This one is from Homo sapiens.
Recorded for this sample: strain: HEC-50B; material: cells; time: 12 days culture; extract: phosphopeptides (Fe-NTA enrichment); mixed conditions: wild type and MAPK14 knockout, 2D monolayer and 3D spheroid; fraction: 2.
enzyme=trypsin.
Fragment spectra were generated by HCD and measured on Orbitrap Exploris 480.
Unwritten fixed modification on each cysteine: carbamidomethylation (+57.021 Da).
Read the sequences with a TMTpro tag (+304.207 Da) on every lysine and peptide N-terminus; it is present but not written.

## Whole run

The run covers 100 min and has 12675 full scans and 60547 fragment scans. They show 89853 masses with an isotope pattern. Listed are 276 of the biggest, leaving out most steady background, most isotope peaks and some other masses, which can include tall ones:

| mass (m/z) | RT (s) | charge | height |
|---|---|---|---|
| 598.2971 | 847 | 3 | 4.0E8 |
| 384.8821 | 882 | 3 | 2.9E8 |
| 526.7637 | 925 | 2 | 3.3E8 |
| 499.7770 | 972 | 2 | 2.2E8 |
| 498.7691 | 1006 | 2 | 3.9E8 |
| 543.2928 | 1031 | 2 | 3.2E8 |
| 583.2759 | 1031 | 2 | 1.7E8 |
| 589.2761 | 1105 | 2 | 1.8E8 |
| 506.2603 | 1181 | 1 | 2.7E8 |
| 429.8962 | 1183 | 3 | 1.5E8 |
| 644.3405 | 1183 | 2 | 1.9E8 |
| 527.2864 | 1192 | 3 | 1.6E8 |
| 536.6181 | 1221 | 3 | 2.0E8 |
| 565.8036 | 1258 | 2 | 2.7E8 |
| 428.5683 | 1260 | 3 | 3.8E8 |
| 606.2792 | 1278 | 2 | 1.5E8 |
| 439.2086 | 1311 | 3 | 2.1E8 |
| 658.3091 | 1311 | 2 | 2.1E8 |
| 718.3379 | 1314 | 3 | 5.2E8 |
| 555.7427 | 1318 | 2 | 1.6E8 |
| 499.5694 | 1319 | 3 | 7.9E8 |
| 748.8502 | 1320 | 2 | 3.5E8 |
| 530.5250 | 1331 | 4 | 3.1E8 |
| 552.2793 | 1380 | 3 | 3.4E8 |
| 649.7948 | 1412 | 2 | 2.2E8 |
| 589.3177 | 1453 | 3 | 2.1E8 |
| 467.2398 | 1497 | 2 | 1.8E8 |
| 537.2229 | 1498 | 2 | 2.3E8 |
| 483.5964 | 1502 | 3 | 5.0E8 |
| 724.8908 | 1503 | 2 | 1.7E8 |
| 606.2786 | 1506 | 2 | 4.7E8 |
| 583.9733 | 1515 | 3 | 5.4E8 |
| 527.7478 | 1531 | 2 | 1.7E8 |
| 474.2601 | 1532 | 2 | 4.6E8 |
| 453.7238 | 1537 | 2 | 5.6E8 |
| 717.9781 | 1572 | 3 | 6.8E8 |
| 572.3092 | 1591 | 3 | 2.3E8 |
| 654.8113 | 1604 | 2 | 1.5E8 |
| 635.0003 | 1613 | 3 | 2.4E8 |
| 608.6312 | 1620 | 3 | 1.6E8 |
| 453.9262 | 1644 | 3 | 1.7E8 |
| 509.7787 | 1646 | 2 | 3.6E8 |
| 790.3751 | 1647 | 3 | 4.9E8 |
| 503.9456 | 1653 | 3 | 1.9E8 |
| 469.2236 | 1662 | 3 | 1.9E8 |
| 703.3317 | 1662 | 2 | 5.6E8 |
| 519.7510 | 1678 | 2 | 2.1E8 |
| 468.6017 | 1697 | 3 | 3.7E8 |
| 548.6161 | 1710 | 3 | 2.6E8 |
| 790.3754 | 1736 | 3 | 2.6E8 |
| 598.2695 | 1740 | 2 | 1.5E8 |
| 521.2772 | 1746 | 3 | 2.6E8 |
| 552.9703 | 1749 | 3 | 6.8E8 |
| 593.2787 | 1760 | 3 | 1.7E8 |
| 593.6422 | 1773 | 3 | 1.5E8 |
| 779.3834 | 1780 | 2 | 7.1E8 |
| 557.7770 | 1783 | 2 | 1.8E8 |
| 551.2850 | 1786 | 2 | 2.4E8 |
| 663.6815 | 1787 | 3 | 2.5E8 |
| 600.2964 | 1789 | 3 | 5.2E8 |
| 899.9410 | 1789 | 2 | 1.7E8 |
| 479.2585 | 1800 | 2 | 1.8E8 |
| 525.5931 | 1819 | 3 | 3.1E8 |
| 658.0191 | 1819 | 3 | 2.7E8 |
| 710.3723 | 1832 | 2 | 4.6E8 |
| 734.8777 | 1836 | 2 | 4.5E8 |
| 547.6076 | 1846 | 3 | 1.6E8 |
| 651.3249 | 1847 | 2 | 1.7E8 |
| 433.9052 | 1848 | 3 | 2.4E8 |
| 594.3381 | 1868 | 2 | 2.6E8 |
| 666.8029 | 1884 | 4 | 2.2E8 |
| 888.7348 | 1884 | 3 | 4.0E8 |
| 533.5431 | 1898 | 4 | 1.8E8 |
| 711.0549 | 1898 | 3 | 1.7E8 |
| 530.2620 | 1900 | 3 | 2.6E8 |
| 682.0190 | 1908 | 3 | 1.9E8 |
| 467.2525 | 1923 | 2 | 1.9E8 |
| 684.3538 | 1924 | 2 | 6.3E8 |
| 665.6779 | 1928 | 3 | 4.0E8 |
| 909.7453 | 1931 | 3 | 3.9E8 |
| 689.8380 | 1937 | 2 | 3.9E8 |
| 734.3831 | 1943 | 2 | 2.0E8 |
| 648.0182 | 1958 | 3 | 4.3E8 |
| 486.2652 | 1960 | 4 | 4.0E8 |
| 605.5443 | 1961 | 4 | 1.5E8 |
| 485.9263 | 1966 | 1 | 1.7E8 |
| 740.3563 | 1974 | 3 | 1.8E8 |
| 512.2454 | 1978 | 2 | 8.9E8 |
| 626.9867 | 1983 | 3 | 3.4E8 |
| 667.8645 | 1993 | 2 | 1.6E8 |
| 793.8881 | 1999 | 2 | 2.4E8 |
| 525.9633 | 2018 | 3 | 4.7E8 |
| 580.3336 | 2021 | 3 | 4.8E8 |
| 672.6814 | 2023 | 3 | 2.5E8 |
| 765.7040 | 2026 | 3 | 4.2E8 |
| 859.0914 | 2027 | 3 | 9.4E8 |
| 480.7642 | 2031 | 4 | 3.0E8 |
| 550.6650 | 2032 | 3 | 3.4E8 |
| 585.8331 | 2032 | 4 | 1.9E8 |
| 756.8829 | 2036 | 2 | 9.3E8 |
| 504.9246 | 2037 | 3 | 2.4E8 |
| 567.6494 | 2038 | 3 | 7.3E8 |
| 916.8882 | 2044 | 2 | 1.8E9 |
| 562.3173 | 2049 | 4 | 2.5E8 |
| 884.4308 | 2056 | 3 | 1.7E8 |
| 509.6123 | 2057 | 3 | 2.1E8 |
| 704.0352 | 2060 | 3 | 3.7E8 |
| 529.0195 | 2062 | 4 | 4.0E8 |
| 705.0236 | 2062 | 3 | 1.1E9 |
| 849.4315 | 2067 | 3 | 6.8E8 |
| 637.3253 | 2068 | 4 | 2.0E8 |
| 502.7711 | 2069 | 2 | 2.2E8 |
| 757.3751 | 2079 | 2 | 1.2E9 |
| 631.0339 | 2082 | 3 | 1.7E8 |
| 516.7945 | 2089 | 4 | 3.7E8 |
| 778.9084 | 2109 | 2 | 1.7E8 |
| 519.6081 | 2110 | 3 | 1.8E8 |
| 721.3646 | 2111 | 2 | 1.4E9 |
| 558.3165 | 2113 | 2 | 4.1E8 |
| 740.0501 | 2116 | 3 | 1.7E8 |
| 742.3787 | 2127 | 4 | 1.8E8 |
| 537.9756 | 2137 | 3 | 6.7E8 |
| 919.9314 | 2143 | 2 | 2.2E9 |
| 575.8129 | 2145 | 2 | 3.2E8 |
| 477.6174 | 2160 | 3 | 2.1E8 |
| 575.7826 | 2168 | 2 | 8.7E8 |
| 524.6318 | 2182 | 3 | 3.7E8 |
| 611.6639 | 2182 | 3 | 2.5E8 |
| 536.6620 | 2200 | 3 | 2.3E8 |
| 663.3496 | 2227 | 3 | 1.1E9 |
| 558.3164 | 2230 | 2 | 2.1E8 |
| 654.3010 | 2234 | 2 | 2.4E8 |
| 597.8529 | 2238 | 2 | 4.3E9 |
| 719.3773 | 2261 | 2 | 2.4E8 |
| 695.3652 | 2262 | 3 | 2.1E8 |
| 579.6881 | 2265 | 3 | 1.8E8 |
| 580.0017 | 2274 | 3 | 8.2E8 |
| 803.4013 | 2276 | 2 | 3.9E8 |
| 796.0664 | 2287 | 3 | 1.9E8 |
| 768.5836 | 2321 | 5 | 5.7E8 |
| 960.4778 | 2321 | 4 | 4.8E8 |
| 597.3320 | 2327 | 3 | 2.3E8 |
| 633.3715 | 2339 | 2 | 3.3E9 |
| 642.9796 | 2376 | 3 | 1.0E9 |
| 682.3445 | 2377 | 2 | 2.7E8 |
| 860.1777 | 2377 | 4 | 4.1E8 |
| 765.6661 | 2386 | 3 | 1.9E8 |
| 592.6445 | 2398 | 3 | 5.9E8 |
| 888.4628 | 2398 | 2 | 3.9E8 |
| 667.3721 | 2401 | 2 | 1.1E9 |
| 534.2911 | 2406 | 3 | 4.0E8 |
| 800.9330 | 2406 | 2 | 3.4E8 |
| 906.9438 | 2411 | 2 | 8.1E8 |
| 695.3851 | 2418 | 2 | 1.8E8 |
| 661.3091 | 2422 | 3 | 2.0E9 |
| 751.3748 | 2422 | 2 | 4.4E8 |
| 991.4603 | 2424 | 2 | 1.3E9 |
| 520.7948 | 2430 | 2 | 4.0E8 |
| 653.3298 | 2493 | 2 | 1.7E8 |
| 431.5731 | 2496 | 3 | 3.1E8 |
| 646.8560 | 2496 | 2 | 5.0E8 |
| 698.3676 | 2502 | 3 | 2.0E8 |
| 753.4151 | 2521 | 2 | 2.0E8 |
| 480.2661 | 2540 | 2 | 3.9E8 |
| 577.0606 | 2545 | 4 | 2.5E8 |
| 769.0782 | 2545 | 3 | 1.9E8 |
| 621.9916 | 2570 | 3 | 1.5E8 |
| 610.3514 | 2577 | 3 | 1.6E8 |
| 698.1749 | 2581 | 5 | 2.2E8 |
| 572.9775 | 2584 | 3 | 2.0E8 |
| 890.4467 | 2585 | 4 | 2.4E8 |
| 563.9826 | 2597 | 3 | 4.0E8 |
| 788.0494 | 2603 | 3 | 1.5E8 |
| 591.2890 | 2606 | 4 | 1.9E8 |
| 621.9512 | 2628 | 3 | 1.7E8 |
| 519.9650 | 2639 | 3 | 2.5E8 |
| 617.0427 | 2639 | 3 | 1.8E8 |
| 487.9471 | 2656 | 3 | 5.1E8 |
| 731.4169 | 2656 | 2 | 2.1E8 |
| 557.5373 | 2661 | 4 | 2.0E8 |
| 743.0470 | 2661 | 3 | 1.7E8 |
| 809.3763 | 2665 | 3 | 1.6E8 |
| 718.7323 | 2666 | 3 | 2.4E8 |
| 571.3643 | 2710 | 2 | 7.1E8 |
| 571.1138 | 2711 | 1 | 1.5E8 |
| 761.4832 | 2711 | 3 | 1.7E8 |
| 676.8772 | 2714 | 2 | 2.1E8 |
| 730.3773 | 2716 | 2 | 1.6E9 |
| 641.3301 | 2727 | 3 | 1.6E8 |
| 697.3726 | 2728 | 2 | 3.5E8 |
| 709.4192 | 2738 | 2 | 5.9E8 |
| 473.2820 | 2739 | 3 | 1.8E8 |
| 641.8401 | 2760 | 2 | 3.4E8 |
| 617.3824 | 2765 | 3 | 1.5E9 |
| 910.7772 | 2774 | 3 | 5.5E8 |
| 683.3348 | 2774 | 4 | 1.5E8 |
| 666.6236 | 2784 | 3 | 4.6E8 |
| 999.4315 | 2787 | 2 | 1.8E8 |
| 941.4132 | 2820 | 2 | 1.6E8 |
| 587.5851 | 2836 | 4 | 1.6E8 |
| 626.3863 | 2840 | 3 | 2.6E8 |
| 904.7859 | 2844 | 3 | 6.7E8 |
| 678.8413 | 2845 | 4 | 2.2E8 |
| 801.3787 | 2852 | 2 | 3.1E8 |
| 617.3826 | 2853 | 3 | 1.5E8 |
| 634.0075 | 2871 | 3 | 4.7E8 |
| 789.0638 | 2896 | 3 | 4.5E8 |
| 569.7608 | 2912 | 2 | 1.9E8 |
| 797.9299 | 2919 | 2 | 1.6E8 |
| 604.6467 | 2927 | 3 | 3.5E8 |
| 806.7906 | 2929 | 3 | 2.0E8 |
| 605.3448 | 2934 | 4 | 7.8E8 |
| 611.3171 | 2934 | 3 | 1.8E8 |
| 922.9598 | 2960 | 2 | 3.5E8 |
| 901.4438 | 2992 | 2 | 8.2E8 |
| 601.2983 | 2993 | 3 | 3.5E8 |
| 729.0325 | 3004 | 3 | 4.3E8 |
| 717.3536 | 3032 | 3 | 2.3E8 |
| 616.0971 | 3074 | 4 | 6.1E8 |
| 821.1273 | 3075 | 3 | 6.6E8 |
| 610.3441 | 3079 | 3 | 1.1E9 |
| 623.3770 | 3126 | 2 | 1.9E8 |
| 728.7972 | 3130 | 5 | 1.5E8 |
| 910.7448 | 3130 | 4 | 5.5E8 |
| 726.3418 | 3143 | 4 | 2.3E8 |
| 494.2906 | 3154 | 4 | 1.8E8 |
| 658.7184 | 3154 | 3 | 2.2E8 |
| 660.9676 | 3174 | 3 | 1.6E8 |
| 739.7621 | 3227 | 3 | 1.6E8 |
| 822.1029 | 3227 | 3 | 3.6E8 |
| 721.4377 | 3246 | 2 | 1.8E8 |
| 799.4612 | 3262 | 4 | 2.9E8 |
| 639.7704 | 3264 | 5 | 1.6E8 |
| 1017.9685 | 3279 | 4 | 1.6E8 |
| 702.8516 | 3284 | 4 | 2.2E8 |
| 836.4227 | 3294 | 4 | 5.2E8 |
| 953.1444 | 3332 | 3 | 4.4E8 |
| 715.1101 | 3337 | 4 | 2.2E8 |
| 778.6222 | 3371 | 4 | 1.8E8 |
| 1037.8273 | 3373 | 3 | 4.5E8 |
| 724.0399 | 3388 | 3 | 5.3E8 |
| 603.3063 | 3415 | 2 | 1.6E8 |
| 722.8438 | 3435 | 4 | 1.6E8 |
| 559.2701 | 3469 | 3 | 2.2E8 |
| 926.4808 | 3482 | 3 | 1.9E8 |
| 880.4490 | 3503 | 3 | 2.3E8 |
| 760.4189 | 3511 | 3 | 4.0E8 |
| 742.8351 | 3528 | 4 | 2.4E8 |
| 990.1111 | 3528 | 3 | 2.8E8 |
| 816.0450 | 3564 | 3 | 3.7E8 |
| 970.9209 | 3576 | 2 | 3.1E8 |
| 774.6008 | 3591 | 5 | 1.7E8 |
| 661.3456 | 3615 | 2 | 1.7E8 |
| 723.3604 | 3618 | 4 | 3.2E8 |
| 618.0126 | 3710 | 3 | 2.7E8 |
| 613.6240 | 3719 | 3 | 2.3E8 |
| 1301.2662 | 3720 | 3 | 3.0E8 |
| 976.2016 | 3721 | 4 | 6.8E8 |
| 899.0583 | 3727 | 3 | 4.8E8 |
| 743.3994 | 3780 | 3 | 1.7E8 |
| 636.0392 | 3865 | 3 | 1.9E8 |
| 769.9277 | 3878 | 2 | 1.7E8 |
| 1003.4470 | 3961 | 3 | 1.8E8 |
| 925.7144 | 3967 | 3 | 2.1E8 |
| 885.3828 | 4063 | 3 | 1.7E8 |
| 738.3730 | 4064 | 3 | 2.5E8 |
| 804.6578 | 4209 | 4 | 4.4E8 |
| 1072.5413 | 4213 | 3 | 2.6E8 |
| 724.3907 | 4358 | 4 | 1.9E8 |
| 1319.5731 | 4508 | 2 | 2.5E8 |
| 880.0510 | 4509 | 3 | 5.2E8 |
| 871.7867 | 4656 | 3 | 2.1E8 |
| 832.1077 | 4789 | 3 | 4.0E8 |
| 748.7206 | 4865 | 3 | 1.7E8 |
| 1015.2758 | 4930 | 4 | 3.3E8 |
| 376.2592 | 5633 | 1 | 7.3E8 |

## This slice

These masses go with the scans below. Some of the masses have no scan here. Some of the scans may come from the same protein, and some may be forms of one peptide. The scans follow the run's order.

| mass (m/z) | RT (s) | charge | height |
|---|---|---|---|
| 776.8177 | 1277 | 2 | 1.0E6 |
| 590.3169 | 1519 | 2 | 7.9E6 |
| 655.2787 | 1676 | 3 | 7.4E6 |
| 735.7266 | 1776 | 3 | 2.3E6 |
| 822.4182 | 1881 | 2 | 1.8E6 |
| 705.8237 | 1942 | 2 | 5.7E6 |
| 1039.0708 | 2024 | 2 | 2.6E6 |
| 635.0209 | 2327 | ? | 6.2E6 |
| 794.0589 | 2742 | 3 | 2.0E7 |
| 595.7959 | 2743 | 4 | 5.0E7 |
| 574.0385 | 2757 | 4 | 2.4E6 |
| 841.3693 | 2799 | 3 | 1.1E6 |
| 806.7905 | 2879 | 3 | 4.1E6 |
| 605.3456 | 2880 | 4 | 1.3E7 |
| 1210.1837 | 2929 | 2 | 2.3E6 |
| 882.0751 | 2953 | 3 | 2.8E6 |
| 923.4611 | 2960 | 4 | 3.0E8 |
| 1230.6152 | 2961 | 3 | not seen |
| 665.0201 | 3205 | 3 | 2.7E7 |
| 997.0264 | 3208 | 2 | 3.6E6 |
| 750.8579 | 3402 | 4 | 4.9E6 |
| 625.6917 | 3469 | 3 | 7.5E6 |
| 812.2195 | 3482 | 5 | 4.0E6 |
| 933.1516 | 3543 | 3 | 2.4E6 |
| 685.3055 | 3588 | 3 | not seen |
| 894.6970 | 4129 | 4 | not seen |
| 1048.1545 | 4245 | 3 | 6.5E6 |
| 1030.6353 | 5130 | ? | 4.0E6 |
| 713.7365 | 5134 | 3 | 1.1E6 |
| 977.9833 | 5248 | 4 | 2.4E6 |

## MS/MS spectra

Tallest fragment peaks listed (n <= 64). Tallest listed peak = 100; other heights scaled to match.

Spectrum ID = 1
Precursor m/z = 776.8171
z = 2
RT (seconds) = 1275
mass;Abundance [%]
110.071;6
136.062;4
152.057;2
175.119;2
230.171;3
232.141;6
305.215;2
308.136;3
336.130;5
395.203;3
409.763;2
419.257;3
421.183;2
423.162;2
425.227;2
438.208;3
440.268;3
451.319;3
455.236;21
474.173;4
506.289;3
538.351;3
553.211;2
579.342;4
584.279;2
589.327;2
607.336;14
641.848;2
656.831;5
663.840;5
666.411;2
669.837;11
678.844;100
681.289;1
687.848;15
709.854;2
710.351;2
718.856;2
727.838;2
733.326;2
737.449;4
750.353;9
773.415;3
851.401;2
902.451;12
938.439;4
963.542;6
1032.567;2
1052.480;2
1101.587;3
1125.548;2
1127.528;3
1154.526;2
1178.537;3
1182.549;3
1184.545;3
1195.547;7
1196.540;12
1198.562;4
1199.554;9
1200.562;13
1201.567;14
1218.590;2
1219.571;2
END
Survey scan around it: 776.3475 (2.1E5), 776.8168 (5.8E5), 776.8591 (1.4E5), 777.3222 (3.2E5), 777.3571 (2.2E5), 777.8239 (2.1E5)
Match: NSTPS[Phospho]EPGS[Phospho]GR
Certainty: fairly confident, 85%
Not ruled out: other (doubtful, 15%)
Source protein: Hepatoma-derived growth factor (HDGF, P51858)
Peak annotations: y1 (175.119), y2 (232.141), intact tag (305.215), b1 (419.257), y5-H3PO4 (455.236), b2 (506.289), y5 (553.211), a3 (579.342), y6-H3PO4 (584.279), b3-H2O (589.327), b3 (607.336), prec-H3PO4^2 (727.838), b5-H3PO4 (773.415), b6-H3PO4 (902.451)

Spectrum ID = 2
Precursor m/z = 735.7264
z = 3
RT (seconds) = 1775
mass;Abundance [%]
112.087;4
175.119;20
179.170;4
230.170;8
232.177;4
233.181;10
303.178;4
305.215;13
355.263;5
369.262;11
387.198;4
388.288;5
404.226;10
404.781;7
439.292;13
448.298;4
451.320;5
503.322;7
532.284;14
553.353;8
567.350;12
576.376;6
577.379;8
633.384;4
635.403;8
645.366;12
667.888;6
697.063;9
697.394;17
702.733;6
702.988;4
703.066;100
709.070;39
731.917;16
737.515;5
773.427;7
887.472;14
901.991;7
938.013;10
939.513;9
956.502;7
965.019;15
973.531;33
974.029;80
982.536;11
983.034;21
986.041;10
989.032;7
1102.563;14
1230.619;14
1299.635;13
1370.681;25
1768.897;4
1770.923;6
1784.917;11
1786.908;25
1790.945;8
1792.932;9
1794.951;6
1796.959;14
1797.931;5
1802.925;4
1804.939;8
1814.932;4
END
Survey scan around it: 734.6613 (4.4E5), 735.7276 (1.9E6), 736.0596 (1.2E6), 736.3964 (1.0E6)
Match: KAS[Phospho]QQSNQIQTQR
Certainty: confident, 99%
Source protein: CTD small phosphatase-like protein 2 (CTDSPL2, Q05D32)
Peak annotations: R-NH3 immonium (112.087), y1 (175.119), y2 (303.178), intact tag (305.215), b1^2 (369.262), y3-NH3 (387.198), y3 (404.226), b2^2 (404.781), b3-H3PO4^2 (439.292), b4-H3PO4^2 (503.322), y4 (532.284), b5-H3PO4^2 (567.350), y5 (645.366), b7-H3PO4^2 (667.888), prec-H3PO4^3 (703.066), b8-H3PO4^2 (731.917), b1 (737.515), y6 (773.427), y7 (887.472), y9 (1102.563), y10 (1230.619), y11-H3PO4 (1299.635), y12-H3PO4 (1370.681), b10-NH3 (1784.917)

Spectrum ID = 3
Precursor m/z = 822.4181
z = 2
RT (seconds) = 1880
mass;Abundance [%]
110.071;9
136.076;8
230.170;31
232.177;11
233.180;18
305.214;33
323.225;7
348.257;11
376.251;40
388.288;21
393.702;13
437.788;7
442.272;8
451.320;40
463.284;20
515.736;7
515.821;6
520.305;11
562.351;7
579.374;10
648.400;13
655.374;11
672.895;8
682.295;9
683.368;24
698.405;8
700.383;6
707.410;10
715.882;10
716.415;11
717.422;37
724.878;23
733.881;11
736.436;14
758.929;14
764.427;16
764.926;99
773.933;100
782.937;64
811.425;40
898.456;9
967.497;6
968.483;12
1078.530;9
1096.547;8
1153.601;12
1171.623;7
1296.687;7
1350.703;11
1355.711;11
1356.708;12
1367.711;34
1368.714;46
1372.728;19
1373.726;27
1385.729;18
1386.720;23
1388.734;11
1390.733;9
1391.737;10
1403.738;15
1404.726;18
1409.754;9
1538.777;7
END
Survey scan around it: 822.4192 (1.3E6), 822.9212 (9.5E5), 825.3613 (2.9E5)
Match: ASGYQSS[Phospho]QK
Certainty: confident, 98%
Source protein: Hepatoma-derived growth factor (HDGF, P51858)
Peak annotations: Y immonium (136.076), intact tag (305.214), a1 (348.257), b1 (376.251), y1 (451.320), b2 (463.284), b3 (520.305), y2-NH3 (562.351), y2 (579.374), y3-H3PO4 (648.400), a4 (655.374), b4 (683.368), b5 (811.425), b6 (898.456)

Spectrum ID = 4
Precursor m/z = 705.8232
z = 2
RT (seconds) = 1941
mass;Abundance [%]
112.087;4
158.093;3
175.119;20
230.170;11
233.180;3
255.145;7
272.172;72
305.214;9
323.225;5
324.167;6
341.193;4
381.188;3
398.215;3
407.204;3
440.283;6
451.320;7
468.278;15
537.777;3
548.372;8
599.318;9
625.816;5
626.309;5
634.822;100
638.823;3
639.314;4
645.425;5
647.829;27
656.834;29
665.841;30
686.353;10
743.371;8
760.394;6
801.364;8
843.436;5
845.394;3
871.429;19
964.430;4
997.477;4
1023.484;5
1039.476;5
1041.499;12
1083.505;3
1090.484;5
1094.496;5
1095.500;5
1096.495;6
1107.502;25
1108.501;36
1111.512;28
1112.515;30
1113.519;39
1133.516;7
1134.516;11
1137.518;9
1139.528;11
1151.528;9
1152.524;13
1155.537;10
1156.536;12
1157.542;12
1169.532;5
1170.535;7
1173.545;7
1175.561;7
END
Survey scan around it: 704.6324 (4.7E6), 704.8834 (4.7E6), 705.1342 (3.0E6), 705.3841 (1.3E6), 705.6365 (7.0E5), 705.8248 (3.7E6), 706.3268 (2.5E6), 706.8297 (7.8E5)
Match: YMSGQTS[Phospho]PR
Certainty: confident, 98%
Source protein: Rab5 GDP/GTP exchange factor (RABGEF1, Q9UJ41)
Peak annotations: R-NH3 immonium (112.087), y1-NH3 (158.093), y1 (175.119), y2-NH3 (255.145), y2 (272.172), intact tag (305.214), y3-H3PO4 (341.193), a1 (440.283), b1 (468.278), b2 (599.318), prec-H3PO4^2 (656.834), b3 (686.353), b4 (743.371), a5 (843.436), y8-H3PO4 (845.394), b5 (871.429), b7-H3PO4 (1041.499)

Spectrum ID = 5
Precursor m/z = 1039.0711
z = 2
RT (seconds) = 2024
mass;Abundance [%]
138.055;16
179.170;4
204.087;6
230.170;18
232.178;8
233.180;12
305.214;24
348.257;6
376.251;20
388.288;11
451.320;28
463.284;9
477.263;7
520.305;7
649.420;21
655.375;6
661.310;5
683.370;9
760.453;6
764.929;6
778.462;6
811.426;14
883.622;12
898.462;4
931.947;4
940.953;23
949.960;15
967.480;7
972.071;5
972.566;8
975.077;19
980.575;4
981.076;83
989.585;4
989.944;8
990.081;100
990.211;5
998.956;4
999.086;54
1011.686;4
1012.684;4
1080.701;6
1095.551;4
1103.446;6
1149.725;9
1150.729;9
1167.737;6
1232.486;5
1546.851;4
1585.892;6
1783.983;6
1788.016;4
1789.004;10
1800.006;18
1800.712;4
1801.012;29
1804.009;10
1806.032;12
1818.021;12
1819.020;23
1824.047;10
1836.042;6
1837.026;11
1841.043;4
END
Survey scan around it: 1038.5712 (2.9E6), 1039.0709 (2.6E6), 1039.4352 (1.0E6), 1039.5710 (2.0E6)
Match: ASGYQSS[Phospho]QKK isolated at M+1
Certainty: confident, 98%
Source protein: Hepatoma-derived growth factor (HDGF, P51858)
Peak annotations: intact tag (305.214), a1 (348.257), b1 (376.251), y1 (451.320), b2 (463.284), b3 (520.305), a4 (655.375), b4 (683.370), b5 (811.426), y2 (883.622), b6 (898.462), b7-H3PO4 (967.480), prec-H3PO4^2 (989.585), prec-H3PO4^2 iso1 (990.081), y3 (1011.686), y3 iso1 (1012.684), y4-H3PO4 (1080.701), y5-H3PO4 (1167.737)

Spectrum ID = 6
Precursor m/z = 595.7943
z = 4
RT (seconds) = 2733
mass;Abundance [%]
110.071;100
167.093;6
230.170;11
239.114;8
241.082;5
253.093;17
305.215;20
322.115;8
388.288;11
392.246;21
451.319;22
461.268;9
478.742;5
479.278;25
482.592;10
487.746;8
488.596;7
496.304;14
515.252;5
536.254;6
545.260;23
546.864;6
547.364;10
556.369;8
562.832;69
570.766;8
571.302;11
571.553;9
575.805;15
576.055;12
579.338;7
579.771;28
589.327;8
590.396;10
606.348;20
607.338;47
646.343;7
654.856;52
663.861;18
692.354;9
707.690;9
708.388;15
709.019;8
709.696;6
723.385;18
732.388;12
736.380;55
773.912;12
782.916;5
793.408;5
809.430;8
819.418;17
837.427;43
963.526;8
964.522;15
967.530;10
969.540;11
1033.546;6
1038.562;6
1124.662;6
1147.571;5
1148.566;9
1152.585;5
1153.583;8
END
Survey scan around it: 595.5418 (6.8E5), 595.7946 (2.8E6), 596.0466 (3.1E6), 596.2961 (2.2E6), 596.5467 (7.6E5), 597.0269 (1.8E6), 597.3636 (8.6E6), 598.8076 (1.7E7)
Match: SSQETHDS[Phospho]PFCLRK
Certainty: confident, 98%
Source protein: DEP domain-containing mTOR-interacting protein (DEPTOR, Q8TB45)
Peak annotations: H immonium (110.071), TH internal (239.114), HD internal (253.093), intact tag (305.215), b1 (392.246), y1 (451.319), b2-H2O (461.268), b6-H2O^2 (478.742), b2 (479.278), b6^2 (487.746), y9^3 (515.252), b7-H2O^2 (536.254), b7^2 (545.260), y6^2 (562.832), prec-H3PO4^4 (571.302), prec-H3PO4^4 iso1 (571.553), a3 (579.338), b8-H3PO4^2 (579.771), b3-H2O (589.327), y2-NH3 (590.396), b3 (607.338), y8-H3PO4^2 (654.856), a4 (708.388), y9-H3PO4^2 (723.385), b4 (736.380), y10-H3PO4^2 (773.912), a5 (809.430), b5-H2O (819.418), b5 (837.427), y6 (1124.662)

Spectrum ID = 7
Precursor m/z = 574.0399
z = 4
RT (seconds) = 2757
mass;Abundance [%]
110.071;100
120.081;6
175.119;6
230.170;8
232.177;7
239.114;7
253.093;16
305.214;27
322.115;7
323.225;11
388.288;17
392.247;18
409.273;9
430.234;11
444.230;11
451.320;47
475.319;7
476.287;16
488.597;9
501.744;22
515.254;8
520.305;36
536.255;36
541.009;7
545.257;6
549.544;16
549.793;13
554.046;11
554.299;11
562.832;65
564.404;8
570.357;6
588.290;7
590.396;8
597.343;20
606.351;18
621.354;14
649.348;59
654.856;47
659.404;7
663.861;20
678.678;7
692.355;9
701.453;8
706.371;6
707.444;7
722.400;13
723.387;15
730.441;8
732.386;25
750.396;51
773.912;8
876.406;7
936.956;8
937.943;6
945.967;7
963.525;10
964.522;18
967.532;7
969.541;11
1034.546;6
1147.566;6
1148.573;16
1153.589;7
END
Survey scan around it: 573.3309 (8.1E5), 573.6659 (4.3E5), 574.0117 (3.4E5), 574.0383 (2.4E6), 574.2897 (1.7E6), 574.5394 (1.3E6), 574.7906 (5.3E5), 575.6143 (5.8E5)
Compared with scan 6, this peptide measures about 87.02 Da lighter. Recurring here: scan 6's b1, y1, y6^2 and y9^3. Moved by the same mass, divided by the ion's charge: that scan's b4 to 649.348 (b3 here), b5 to 750.396 (b4 here), b6^2 to 444.230 (b5^2 here), b7^2 to 501.744 (b6^2 here).
Match: SQETHDS[Phospho]PFCLRK
Certainty: confident, 99%
Source protein: DEP domain-containing mTOR-interacting protein (DEPTOR, Q8TB45)
Peak annotations: H immonium (110.071), F immonium (120.081), TH internal (239.114), HD internal (253.093), intact tag (305.214), b1 (392.247), b5^2 (444.230), y1 (451.320), b6^2 (501.744), y9^3 (515.254), b2 (520.305), b7-H3PO4^2 (536.255), prec-H3PO4^4 (549.544), prec-H3PO4^4 iso1 (549.793), y6^2 (562.832), y2-NH3 (590.396), y7-H3PO4^2 (597.343), a3 (621.354), b3 (649.348), y8-H3PO4^2 (654.856), a4 (722.400), y9-H3PO4^2 (723.387), b4-H2O (732.386), b4 (750.396), y10-H3PO4^2 (773.912)

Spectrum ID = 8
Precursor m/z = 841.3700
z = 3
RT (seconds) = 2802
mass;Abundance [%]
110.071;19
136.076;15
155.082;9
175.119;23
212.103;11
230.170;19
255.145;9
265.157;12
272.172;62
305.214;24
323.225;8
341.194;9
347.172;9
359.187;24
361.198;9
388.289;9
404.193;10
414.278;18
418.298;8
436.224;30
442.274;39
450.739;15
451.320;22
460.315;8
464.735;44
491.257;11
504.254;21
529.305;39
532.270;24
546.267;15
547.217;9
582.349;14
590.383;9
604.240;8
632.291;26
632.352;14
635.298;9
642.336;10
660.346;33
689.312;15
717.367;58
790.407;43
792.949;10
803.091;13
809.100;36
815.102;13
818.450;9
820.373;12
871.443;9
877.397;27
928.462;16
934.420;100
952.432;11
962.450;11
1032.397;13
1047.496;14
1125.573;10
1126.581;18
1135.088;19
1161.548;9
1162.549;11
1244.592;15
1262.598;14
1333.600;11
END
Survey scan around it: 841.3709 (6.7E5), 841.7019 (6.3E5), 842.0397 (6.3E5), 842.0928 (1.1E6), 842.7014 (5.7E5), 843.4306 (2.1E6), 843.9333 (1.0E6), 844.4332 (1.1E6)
Match: HSMGPGGYGDNLGGGQMYS[Phospho]PR
Certainty: confident, 99%
Source protein: Pre-B-cell leukemia transcription factor 2 (PBX2, P40425)
Peak annotations: H immonium (110.071), Y immonium (136.076), GP internal (155.082), y1 (175.119), GPG internal (212.103), y2-NH3 (255.145), b2^2 (265.157), y2 (272.172), intact tag (305.214), y3-H3PO4 (341.194), b4^2 (359.187), a1 (414.278), b6^2 (436.224), b1 (442.274), b7^2 (464.735), y4-H3PO4 (504.254), b2 (529.305), b8^2 (546.267), PGGYGD internal (547.217), b10^2 (632.291), a3 (632.352), y5-H3PO4 (635.298), b3-H2O (642.336), b3 (660.346), b11^2 (689.312), b4 (717.367), y7-H3PO4 (820.373), b6 (871.443), y8-H3PO4 (877.397), b7 (928.462), y9-H3PO4 (934.420), b17-NH3^2 (952.432), y9 (1032.397), y10-H3PO4 (1047.496), y11-H3PO4 (1161.548), y11-H3PO4 iso1 (1162.549), y13-H3PO4 (1333.600)

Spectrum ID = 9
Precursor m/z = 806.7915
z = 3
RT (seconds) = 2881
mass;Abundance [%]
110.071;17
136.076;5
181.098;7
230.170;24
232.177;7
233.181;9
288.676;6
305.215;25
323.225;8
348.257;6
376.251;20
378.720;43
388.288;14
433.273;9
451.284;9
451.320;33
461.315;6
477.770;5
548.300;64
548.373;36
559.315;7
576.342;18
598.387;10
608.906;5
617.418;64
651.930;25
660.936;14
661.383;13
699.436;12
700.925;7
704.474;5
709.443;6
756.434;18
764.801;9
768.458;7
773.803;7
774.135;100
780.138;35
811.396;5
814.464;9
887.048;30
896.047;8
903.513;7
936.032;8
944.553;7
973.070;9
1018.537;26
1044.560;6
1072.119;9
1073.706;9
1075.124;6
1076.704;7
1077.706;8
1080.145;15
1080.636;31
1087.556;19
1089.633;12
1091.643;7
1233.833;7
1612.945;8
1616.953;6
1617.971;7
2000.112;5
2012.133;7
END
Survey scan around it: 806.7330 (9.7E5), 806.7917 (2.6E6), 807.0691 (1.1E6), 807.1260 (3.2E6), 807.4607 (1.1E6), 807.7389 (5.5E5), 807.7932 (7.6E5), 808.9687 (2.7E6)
Match: AGDLLEDS[Phospho]PKRPK
Certainty: confident, 99%
Source protein: Hepatoma-derived growth factor (HDGF, P51858)
Peak annotations: intact tag (305.215), a1 (348.257), b1 (376.251), b2 (433.273), y1 (451.320), b3 (548.300), y2 (548.373), y5-NH3^2 (608.906), y5^2 (617.418), y6-H3PO4^2 (651.930), b4 (661.383), y6^2 (700.925), y3 (704.474), y7-H3PO4^2 (709.443), prec-H3PO4^3 (774.135), y10-H3PO4^2 (887.048), b6 (903.513), y10^2 (936.032), y11-H3PO4^2 (944.553), y12-H3PO4^2 (973.070), b7 (1018.537), b8-H3PO4 (1087.556), y5 (1233.833)

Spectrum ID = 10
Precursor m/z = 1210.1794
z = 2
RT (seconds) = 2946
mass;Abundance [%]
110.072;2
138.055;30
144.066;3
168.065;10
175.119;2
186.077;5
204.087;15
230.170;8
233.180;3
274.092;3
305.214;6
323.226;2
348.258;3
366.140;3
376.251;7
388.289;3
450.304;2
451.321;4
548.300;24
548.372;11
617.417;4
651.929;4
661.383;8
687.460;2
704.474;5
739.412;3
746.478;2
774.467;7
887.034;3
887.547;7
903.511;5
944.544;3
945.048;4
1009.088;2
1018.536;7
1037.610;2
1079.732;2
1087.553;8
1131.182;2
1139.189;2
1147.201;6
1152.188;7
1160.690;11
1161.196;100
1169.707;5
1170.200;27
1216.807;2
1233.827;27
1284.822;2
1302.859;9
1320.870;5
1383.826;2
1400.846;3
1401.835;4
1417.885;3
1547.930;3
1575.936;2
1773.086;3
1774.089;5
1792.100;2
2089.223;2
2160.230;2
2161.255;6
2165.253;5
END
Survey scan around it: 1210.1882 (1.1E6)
Match: AGDLLEDS[Phospho]PKRPK isolated at M+1
Certainty: confident, 99%
Source protein: Hepatoma-derived growth factor (HDGF, P51858)
Peak annotations: intact tag (305.214), a1 (348.258), b1 (376.251), y1 (451.321), b3 (548.300), y2 (548.372), y6-H3PO4^2 (651.929), b4 (661.383), y3 (704.474), a5 (746.478), b5 (774.467), b6 (903.511), b7 (1018.536), b8-H3PO4 (1087.553), prec-H3PO4^2 (1160.690), prec-H3PO4^2 iso1 (1161.196), y5-NH3 (1216.807), y5 (1233.827), y6-H3PO4 (1302.859), y7-H3PO4 (1417.885), y10-H3PO4 (1773.086), y10-H3PO4 iso1 (1774.089)

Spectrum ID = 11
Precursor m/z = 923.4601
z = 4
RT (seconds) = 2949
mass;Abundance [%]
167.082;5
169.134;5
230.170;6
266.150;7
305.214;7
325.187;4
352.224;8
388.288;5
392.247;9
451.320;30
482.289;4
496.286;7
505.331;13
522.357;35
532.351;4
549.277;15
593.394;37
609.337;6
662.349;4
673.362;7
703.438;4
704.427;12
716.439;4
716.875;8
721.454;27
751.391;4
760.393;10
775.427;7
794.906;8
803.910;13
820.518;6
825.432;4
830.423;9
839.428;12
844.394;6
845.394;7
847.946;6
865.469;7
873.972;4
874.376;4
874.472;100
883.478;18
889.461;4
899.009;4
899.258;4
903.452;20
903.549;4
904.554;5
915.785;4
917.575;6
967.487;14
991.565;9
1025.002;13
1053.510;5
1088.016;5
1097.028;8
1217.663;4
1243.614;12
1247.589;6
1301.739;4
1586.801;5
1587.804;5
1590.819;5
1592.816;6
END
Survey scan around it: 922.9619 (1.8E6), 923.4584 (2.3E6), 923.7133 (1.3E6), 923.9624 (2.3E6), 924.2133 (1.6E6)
Match: ARPSQFPEQSSSAQQN[Deamidated]GS[Phospho]VSDISPVQAAK
Certainty: fairly confident, 90%
Source protein: Kinesin-like protein KIF2A (KIF2A, O00139)
Peak annotations: intact tag (305.214), PVQ internal (325.187), y1 (451.320), b6^2 (496.286), y2-NH3 (505.331), y2 (522.357), b2 (532.351), y3 (593.394), b8^2 (609.337), b9^2 (673.362), y4-H2O (703.438), y4-NH3 (704.427), b4 (716.439), b10^2 (716.875), y4 (721.454), b11-H2O^2 (751.391), b11^2 (760.393), b12-H2O^2 (794.906), b12^2 (803.910), y5 (820.518), b13-H2O^2 (830.423), b13^2 (839.428), b14^2 (903.452), y6 (917.575), b15^2 (967.487), b6 (991.565), b16^2 (1025.002), b17^2 (1053.510), b18-H3PO4^2 (1088.016), b8 (1217.663), y10-H2O (1301.739)

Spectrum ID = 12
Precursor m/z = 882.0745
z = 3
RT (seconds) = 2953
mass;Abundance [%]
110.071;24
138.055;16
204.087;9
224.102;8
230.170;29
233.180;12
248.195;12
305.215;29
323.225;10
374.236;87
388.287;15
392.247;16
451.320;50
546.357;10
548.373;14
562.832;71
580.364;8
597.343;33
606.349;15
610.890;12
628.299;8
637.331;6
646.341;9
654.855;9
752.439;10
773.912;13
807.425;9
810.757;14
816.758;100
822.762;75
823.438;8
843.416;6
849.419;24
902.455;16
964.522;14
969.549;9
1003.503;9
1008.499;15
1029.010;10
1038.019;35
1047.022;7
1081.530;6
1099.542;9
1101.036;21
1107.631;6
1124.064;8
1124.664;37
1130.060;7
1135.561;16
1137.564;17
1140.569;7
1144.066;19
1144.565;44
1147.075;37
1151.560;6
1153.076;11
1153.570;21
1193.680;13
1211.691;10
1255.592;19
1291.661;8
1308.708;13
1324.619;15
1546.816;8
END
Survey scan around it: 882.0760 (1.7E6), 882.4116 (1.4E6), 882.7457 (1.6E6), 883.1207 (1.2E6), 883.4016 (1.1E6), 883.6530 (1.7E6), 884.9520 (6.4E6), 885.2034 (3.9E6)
Relative to scan 6, the neutral mass is about 264.05 Da heavier. Shared peaks include that scan's y1, y6 and y6^2.
Match: S[Phospho]PSSQETHDS[Phospho]PFCLRK
Certainty: leaning, 80%
Not ruled out: SPS[Phospho]SQETHDS[Phospho]PFCLRK (doubtful, 5%); other (doubtful, 15%)
The fragments leave the site open.
Source protein: DEP domain-containing mTOR-interacting protein (DEPTOR, Q8TB45)
Peak annotations, assuming the first: H immonium (110.071), intact tag (305.215), y1 (451.320), y6^2 (562.832), y7-H3PO4^2 (597.343), a3 (628.299), y7-H2O^2 (637.331), y7^2 (646.341), y8-H3PO4^2 (654.855), y10-H3PO4^2 (773.912), prec-H3PO4^3 (849.419), b6-H3PO4 (902.455), b7-H3PO4 (1003.503), y15-H3PO4^2 (1038.019), y6-NH3 (1107.631), y6 (1124.664), b8-H3PO4 (1140.569), y7-H3PO4 (1193.680), b9-H3PO4 (1255.592), y7 (1291.661), y8-H3PO4 (1308.708), y10-H3PO4 (1546.816)

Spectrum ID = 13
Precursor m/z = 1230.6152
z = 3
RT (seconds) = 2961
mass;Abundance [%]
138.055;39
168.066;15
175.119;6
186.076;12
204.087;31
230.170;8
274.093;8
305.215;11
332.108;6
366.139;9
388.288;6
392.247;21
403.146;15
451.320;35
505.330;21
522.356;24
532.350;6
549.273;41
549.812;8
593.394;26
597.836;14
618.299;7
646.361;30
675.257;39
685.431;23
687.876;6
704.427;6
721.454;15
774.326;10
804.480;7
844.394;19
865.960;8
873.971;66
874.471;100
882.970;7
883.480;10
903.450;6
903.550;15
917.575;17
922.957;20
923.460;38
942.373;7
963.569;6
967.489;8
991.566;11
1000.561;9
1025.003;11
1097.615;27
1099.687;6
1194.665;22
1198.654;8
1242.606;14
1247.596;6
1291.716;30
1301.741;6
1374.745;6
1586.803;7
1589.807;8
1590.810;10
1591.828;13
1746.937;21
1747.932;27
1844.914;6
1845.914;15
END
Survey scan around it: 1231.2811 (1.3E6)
Relative to scan 11, the neutral mass is about 0.99 Da lighter. Recurring here: scan 11's b2, b6, b15^2, y1, y2, y3, y4 and y6.
Match: ARPSQFPEQSSSAQQNGSVSDIS[Phospho]PVQAAK
Certainty: fairly confident, 85%
Not ruled out: other (doubtful, 15%)
Source protein: Kinesin-like protein KIF2A (KIF2A, O00139)
Peak annotations: intact tag (305.215), y1 (451.320), y2-NH3 (505.330), y2 (522.356), b2 (532.350), y3 (593.394), y4-NH3 (704.427), y4 (721.454), y6 (917.575), a6 (963.569), b15^2 (967.489), b6 (991.566), y8-H3PO4 (1099.687), y10-H3PO4 (1301.741)

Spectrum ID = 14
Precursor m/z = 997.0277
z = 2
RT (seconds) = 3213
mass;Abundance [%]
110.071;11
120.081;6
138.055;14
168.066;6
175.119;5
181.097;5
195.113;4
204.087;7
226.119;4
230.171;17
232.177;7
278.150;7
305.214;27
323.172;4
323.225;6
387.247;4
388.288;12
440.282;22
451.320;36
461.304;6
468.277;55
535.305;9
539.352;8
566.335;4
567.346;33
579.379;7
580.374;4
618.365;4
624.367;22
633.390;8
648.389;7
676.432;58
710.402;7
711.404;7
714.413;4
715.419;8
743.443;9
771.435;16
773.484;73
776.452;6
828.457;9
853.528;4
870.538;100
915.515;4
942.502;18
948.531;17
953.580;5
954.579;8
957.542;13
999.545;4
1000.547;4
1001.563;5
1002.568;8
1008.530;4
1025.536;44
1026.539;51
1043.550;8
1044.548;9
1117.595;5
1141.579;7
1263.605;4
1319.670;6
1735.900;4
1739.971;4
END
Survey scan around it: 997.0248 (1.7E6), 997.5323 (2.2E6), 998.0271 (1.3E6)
Match: YVGFGNT[Phospho]PPPQK
Certainty: confident, 99%
Source protein: ADP-ribosylation factor GTPase-activating protein 1 (ARFGAP1, Q8N6T3)
Peak annotations: F immonium (120.081), PP internal (195.113), PQ internal (226.119), intact tag (305.214), PPQ internal (323.172), a1 (440.282), y1 (451.320), b1 (468.277), a2 (539.352), b2 (567.346), y2 (579.379), b3 (624.367), y3 (676.432), a4 (743.443), b4 (771.435), y4 (773.484), b5 (828.457), y5 (870.538), b6 (942.502), y6-H3PO4 (953.580), b7-H3PO4 (1025.536), b7-H3PO4 iso1 (1026.539)

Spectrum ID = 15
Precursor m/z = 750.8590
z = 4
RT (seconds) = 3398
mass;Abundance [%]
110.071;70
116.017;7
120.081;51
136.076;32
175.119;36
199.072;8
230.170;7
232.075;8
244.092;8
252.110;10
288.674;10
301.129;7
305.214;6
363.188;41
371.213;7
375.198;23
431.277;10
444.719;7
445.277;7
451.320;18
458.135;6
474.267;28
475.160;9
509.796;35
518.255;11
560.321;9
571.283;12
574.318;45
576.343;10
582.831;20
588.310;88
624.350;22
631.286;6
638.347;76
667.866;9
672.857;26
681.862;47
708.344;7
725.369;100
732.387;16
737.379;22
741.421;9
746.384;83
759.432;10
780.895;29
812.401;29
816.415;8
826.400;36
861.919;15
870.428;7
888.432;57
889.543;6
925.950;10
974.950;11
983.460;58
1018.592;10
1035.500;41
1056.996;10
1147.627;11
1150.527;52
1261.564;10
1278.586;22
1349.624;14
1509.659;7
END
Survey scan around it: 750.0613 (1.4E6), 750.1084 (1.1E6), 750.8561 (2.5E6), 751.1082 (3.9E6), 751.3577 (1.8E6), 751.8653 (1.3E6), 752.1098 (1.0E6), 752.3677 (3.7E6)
Match: RDLSIEEQSECAQDFYHNVAER
Certainty: confident, 99%
Source protein: Rab5 GDP/GTP exchange factor (RABGEF1, Q9UJ41)
Peak annotations: H immonium (110.071), F immonium (120.081), Y immonium (136.076), y1 (175.119), CA internal (232.075), QD internal (244.092), HN internal (252.110), b2^2 (288.674), YH internal (301.129), intact tag (305.214), y6^2 (363.188), y3 (375.198), y7^2 (444.719), b5^2 (445.277), y4 (474.267), CAQD internal (475.160), b6^2 (509.796), y8^2 (518.255), y5-NH3 (571.283), b7^2 (574.318), b2 (576.343), y5 (588.310), y10-NH3^2 (631.286), b8^2 (638.347), b9-H2O^2 (672.857), b9^2 (681.862), y6-NH3 (708.344), y6 (725.369), b10-H2O^2 (737.379), b10^2 (746.384), b4-NH3 (759.432), b11^2 (826.400), b12^2 (861.919), y7-H2O (870.428), y7 (888.432), b5 (889.543), b13^2 (925.950), b14-NH3^2 (974.950), b14^2 (983.460), b6 (1018.592), y8 (1035.500), b15^2 (1056.996), b7 (1147.627), y9 (1150.527), y10-NH3 (1261.564), y10 (1278.586), y11 (1349.624), y12 (1509.659)

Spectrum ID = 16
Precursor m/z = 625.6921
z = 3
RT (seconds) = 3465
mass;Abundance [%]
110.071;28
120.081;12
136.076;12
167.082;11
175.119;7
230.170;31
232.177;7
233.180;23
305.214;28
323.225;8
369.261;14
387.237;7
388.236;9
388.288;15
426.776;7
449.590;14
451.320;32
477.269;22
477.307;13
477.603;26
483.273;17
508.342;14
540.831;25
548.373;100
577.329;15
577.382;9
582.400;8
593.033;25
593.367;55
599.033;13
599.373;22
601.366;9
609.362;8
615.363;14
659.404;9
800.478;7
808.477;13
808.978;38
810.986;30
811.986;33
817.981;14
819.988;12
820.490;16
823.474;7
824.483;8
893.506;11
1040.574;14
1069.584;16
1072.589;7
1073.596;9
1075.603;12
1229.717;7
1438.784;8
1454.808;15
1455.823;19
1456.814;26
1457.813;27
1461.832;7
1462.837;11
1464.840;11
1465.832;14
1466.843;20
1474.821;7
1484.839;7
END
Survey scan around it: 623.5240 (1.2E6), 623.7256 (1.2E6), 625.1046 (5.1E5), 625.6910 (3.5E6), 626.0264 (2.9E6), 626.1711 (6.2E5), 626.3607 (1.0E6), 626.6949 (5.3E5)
Match: KFS[Phospho]FEPK
Certainty: confident, 99%
Source protein: Ribosomal protein S6 kinase beta-1 (RPS6KB1, P23443)
Peak annotations: F immonium (120.081), intact tag (305.214), b1^2 (369.261), y1 (451.320), b3-H3PO4^2 (477.307), y2 (548.373), prec-H3PO4^3 (593.033), b5-H3PO4^2 (615.363), y3-H2O (659.404), y4 (824.483), y5-H3PO4 (893.506), y6-H3PO4 (1040.574), b5-H3PO4 (1229.717)

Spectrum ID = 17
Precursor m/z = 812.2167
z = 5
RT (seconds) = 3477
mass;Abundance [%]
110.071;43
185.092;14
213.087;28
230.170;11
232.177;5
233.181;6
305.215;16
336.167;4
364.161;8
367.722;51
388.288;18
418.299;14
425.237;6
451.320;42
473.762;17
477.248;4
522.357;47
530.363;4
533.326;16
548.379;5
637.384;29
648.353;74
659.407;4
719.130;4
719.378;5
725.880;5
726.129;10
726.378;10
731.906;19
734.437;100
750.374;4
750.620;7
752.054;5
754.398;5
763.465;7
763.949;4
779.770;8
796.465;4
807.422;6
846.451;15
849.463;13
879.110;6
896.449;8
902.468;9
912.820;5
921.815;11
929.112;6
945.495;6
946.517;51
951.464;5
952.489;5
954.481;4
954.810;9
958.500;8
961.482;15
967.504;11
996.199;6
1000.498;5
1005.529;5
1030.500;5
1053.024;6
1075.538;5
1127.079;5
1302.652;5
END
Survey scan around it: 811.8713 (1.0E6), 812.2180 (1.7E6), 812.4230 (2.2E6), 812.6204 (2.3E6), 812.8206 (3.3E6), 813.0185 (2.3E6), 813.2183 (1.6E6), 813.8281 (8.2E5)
Match: IDDPTDS[Phospho]KPEDWDKPEHIPDPDAK
Certainty: confident, 99%
Source protein: Calreticulin (CALR, P27797)
Peak annotations: H immonium (110.071), DP-CO internal (185.092), DP internal (213.087), intact tag (305.215), PEH internal (364.161), y4^2 (367.722), b1 (418.299), y5^2 (425.237), y1 (451.320), y6^2 (473.762), PEHI internal (477.248), y2 (522.357), KP internal (530.363), b2 (533.326), y3 (637.384), b3 (648.353), KPE internal (659.407), b8-H3PO4^2 (731.906), y4 (734.437), KPEH internal (796.465), b5 (846.451), y5 (849.463), b14^3 (879.110), b11-H3PO4^2 (902.468), y6 (946.517), b11^2 (951.464), b16^3 (954.481), b16^3 iso1 (954.810), b6 (961.482), b7-H3PO4 (1030.500), b13-H3PO4^2 (1053.024), PEDWDK internal (1075.538)

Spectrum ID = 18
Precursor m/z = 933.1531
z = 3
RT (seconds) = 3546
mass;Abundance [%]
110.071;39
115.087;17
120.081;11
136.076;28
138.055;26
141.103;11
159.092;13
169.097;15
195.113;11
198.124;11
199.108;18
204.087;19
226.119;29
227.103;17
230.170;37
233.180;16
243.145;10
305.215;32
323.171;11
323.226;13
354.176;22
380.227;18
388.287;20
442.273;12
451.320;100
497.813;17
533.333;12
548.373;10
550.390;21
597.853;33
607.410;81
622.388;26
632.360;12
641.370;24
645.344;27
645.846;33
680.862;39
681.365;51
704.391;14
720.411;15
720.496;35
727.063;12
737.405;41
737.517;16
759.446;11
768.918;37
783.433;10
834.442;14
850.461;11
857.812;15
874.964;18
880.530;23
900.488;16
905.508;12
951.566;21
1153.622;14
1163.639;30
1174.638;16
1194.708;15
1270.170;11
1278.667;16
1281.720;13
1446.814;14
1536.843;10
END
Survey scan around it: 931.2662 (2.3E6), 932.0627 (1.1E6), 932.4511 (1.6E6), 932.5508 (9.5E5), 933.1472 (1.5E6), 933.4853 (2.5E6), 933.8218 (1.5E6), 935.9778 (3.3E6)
Match: KQEAESWS[Phospho]PDACLGVK
Certainty: fairly confident, 95%
Source protein: Rab5 GDP/GTP exchange factor (RABGEF1, Q9UJ41)
Peak annotations: W immonium (159.092), intact tag (305.215), y1 (451.320), b3^2 (497.813), b4^2 (533.333), y2 (550.390), b5^2 (597.853), y3 (607.410), b6-H2O^2 (632.360), b6^2 (641.370), y4 (720.496), b1 (737.517), b8-H3PO4^2 (768.918), b10-H3PO4^2 (874.964), y5 (880.530), prec-H3PO4^3 (900.488), y6 (951.566), y8 (1163.639), b5 (1194.708), b6 (1281.720), b8-H3PO4 (1536.843)

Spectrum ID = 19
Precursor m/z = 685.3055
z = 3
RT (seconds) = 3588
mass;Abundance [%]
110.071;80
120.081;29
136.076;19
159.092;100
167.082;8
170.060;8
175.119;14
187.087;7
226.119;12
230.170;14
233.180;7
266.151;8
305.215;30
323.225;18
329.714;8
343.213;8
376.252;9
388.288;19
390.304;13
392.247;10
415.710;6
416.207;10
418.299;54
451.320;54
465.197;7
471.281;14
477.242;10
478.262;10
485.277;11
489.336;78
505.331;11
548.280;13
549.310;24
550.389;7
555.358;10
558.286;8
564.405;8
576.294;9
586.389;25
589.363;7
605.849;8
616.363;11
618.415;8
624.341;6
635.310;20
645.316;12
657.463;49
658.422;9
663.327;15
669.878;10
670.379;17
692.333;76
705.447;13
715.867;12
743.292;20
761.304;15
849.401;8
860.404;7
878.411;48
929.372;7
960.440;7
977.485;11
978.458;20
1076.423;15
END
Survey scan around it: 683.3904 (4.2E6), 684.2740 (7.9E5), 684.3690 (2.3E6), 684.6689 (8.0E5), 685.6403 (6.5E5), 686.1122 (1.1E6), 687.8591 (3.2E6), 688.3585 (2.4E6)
Match: SS[Phospho]DSWEVWGSASTNR isolated at M+1
Certainty: fairly confident, 95%
Source protein: ADP-ribosylation factor GTPase-activating protein 1 (ARFGAP1, Q8N6T3)
Peak annotations: W immonium (159.092), y1 (175.119), intact tag (305.215), b1 (392.247), y4 (477.242), y5 (548.280), b3-H3PO4 (576.294), y6 (635.310), b4-H3PO4 (663.327), y7 (692.333), b4-H2O (743.292), b4 (761.304), b5-H3PO4 (849.401), y8-H2O (860.404), y8 (878.411), b5-H2O (929.372), y9 (977.485), b6-H3PO4 (978.458), b6 (1076.423)

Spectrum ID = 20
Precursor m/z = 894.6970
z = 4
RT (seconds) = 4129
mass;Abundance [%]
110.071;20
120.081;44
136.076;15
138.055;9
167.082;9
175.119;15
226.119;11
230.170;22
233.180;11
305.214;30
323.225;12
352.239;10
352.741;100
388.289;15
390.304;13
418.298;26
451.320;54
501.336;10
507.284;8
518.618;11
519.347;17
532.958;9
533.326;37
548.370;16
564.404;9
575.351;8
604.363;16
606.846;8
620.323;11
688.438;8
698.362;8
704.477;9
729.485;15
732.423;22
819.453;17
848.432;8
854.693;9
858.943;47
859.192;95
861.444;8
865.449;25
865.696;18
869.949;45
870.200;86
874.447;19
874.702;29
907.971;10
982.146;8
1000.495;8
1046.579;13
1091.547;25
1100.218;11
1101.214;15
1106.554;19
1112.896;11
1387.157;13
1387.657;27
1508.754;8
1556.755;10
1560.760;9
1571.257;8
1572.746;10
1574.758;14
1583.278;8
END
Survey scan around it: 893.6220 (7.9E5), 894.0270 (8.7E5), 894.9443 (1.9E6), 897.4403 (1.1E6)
Match: LDAQSLNLSQEDFDRYMSGQTS[Phospho]PRK isolated at M+1
Certainty: tentative, 55%
Not ruled out: LDAQSLNLS[Phospho]QEDFDRYMSGQTSPRK isolated at M+1 (doubtful, 25%); other (doubtful, 20%)
The fragments leave the site open.
Source protein: Rab5 GDP/GTP exchange factor (RABGEF1, Q9UJ41)
Peak annotations, assuming the first: F immonium (120.081), Y immonium (136.076), intact tag (305.214), y3^2 (352.741), a1 (390.304), b1 (418.298), y1 (451.320), b2 (533.326), b3 (604.363), y3 (704.477), b4 (732.423), b5 (819.453), prec-H3PO4^4 (869.949), prec-H3PO4^4 iso1 (870.200), b7 (1046.579), b16-H2O^2 (1091.547), b22-H3PO4^2 (1387.157), b22-H3PO4^2 iso1 (1387.657)

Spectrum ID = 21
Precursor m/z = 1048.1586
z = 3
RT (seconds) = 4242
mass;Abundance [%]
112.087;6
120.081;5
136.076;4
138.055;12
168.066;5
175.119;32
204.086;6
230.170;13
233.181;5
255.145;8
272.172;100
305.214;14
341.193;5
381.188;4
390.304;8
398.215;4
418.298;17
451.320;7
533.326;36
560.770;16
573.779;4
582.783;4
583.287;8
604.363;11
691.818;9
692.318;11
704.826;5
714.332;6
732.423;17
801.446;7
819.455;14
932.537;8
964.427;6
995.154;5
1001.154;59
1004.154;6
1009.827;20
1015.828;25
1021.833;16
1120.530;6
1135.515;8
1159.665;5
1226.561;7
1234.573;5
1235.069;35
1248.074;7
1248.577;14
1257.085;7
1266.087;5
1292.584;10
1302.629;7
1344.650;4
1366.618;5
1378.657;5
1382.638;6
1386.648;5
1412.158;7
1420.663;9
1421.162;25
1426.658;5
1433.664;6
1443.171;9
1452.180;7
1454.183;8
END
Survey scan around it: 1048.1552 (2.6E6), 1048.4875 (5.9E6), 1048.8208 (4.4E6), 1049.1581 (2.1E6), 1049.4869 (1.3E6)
Match: LDAQSLNLSQEDFDRYMSGQTS[Phospho]PR
Certainty: fairly confident, 95%
Source protein: Rab5 GDP/GTP exchange factor (RABGEF1, Q9UJ41)
Peak annotations: R-NH3 immonium (112.087), F immonium (120.081), Y immonium (136.076), y1 (175.119), y2-NH3 (255.145), y2 (272.172), intact tag (305.214), y3-H3PO4 (341.193), a1 (390.304), b1 (418.298), b2 (533.326), y10-H3PO4^2 (582.783), b3 (604.363), b4 (732.423), b5-H2O (801.446), b5 (819.455), b6 (932.537), b8 (1159.665), y12-H3PO4 (1426.658)

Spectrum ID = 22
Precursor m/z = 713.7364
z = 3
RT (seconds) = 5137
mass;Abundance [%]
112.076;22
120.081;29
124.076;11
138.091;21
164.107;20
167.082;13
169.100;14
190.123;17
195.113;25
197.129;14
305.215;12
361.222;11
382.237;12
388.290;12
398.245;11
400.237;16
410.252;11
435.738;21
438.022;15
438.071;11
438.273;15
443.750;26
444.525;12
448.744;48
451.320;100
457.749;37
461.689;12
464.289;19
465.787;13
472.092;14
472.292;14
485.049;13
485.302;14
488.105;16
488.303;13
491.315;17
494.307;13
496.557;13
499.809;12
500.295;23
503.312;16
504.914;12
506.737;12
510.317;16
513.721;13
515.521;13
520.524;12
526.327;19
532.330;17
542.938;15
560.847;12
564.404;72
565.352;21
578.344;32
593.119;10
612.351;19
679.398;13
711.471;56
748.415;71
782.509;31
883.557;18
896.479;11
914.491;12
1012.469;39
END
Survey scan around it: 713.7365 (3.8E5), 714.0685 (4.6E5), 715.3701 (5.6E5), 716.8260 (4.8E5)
Match: SVSTS[Phospho]PSILTAFLK
Certainty: fairly confident, 95%
Source protein: G protein-regulated inducer of neurite outgrowth 3 (GPRIN3, Q6ZVF9)
Peak annotations: F immonium (120.081), intact tag (305.215), y1 (451.320), b2 (491.315), y2 (564.404), b3 (578.344), b4 (679.398), y3 (711.471), b5-H3PO4 (748.415), y4 (782.509), y5 (883.557), b7-H2O (1012.469)

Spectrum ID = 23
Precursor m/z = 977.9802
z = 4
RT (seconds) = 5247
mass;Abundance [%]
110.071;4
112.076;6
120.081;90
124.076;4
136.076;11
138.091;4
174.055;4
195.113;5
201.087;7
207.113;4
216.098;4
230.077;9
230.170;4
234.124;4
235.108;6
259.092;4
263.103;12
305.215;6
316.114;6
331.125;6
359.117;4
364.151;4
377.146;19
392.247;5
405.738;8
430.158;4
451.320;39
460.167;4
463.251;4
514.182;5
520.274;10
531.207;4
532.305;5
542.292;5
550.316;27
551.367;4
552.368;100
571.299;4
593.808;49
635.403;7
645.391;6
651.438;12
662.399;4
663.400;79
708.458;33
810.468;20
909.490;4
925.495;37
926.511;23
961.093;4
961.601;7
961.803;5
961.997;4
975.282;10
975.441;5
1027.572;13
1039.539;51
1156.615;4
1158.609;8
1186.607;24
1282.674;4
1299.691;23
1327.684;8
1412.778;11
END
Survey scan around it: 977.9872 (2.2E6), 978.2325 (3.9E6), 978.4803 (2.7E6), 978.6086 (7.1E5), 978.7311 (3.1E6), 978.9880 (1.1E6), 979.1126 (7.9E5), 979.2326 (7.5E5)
Match: SGTIFDNFLITNDEAYAEEFGNETW[Dioxidation]GVTK
Certainty: fairly confident, 90%
Source protein: Calreticulin (CALR, P27797)
Peak annotations: F immonium (120.081), Y immonium (136.076), EA internal (201.087), AY-CO internal (207.113), TN internal (216.098), DN internal (230.077), AY internal (235.108), EE internal (259.092), FD internal (263.103), intact tag (305.215), DEA internal (316.114), TND internal (331.125), NDE internal (359.117), EAY internal (364.151), FDN internal (377.146), b1 (392.247), NDEA internal (430.158), y1 (451.320), TNDE internal (460.167), b3-H2O (532.305), b3 (550.316), y2 (552.368), a4 (635.403), b4-H2O (645.391), y3 (651.438), b4 (663.400), y4 (708.458), b5 (810.468), b6 (925.495), y6 (1027.572), b7 (1039.539), y7 (1156.615), a8 (1158.609), b8 (1186.607), b9-NH3 (1282.674), b9 (1299.691), y9 (1327.684), b10 (1412.778)

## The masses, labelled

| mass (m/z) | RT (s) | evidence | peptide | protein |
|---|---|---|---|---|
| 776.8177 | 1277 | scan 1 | NSTPS[Phospho]EPGS[Phospho]GR | HDGF |
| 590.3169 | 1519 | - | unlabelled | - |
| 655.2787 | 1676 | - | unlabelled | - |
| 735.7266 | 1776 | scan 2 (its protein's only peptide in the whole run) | KAS[Phospho]QQSNQIQTQR | CTDSPL2 (rests on one peptide) |
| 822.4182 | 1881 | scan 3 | ASGYQSS[Phospho]QK | HDGF |
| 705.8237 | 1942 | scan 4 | YMSGQTS[Phospho]PR | RABGEF1 |
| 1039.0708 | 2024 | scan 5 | ASGYQSS[Phospho]QKK isolated at M+1 | HDGF |
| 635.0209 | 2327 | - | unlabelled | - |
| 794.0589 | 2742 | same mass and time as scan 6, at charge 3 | SSQETHDS[Phospho]PFCLRK | DEPTOR |
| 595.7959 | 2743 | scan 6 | SSQETHDS[Phospho]PFCLRK | DEPTOR |
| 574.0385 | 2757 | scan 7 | SQETHDS[Phospho]PFCLRK | DEPTOR |
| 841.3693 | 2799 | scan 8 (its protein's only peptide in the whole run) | HSMGPGGYGDNLGGGQMYS[Phospho]PR | PBX2 (rests on one peptide) |
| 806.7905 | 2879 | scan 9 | AGDLLEDS[Phospho]PKRPK | HDGF |
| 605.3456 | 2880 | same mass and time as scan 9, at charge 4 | AGDLLEDS[Phospho]PKRPK | HDGF |
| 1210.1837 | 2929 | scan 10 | AGDLLEDS[Phospho]PKRPK isolated at M+1 | HDGF |
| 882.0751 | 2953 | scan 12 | S[Phospho]PSSQETHDS[Phospho]PFCLRK (site uncertain) | DEPTOR |
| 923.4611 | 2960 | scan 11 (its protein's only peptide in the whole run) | ARPSQFPEQSSSAQQN[Deamidated]GS[Phospho]VSDISPVQAAK | KIF2A (rests on one peptide) |
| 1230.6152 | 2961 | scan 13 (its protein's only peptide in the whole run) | ARPSQFPEQSSSAQQNGSVSDIS[Phospho]PVQAAK | KIF2A (rests on one peptide) |
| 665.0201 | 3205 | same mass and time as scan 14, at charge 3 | YVGFGNT[Phospho]PPPQK | ARFGAP1 |
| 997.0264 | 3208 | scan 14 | YVGFGNT[Phospho]PPPQK | ARFGAP1 |
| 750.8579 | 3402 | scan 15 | RDLSIEEQSECAQDFYHNVAER | RABGEF1 |
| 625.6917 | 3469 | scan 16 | KFS[Phospho]FEPK | RPS6KB1 |
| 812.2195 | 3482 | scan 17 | IDDPTDS[Phospho]KPEDWDKPEHIPDPDAK | CALR |
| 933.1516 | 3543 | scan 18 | KQEAESWS[Phospho]PDACLGVK | RABGEF1 |
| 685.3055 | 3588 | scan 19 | SS[Phospho]DSWEVWGSASTNR isolated at M+1 | ARFGAP1 |
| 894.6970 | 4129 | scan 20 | LDAQSLNLSQEDFDRYMSGQTS[Phospho]PRK isolated at M+1 (site uncertain) | RABGEF1 |
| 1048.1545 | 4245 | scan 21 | LDAQSLNLSQEDFDRYMSGQTS[Phospho]PR | RABGEF1 |
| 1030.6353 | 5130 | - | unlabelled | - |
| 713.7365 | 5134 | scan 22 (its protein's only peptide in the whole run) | SVSTS[Phospho]PSILTAFLK | GPRIN3 (rests on one peptide) |
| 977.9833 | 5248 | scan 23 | SGTIFDNFLITNDEAYAEEFGNETW[Dioxidation]GVTK | CALR |

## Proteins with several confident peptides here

- Scans 1, 3, 5, 9 and 10: 4 peptides of Hepatoma-derived growth factor (HDGF, P51858). These scans cover residues 97-106, 158-170 and 198-208 of its 240 residues.
- Scans 4, 15, 18, 20 and 21: 5 peptides of Rab5 GDP/GTP exchange factor (RABGEF1, Q9UJ41). These scans cover residues 171-192 and 369-408 of its 491 residues.
- Scans 6, 7 and 12: 3 peptides of DEP domain-containing mTOR-interacting protein (DEPTOR, Q8TB45). These scans cover residues 235-250 of its 409 residues.
- Scans 14 and 19: 2 peptides of ADP-ribosylation factor GTPase-activating protein 1 (ARFGAP1, Q8N6T3). These scans cover residues 183-194 and 360-374 of its 406 residues.
- Scans 17 and 23: 2 peptides of Calreticulin (CALR, P27797). These scans cover residues 225-248 and 323-351 of its 417 residues.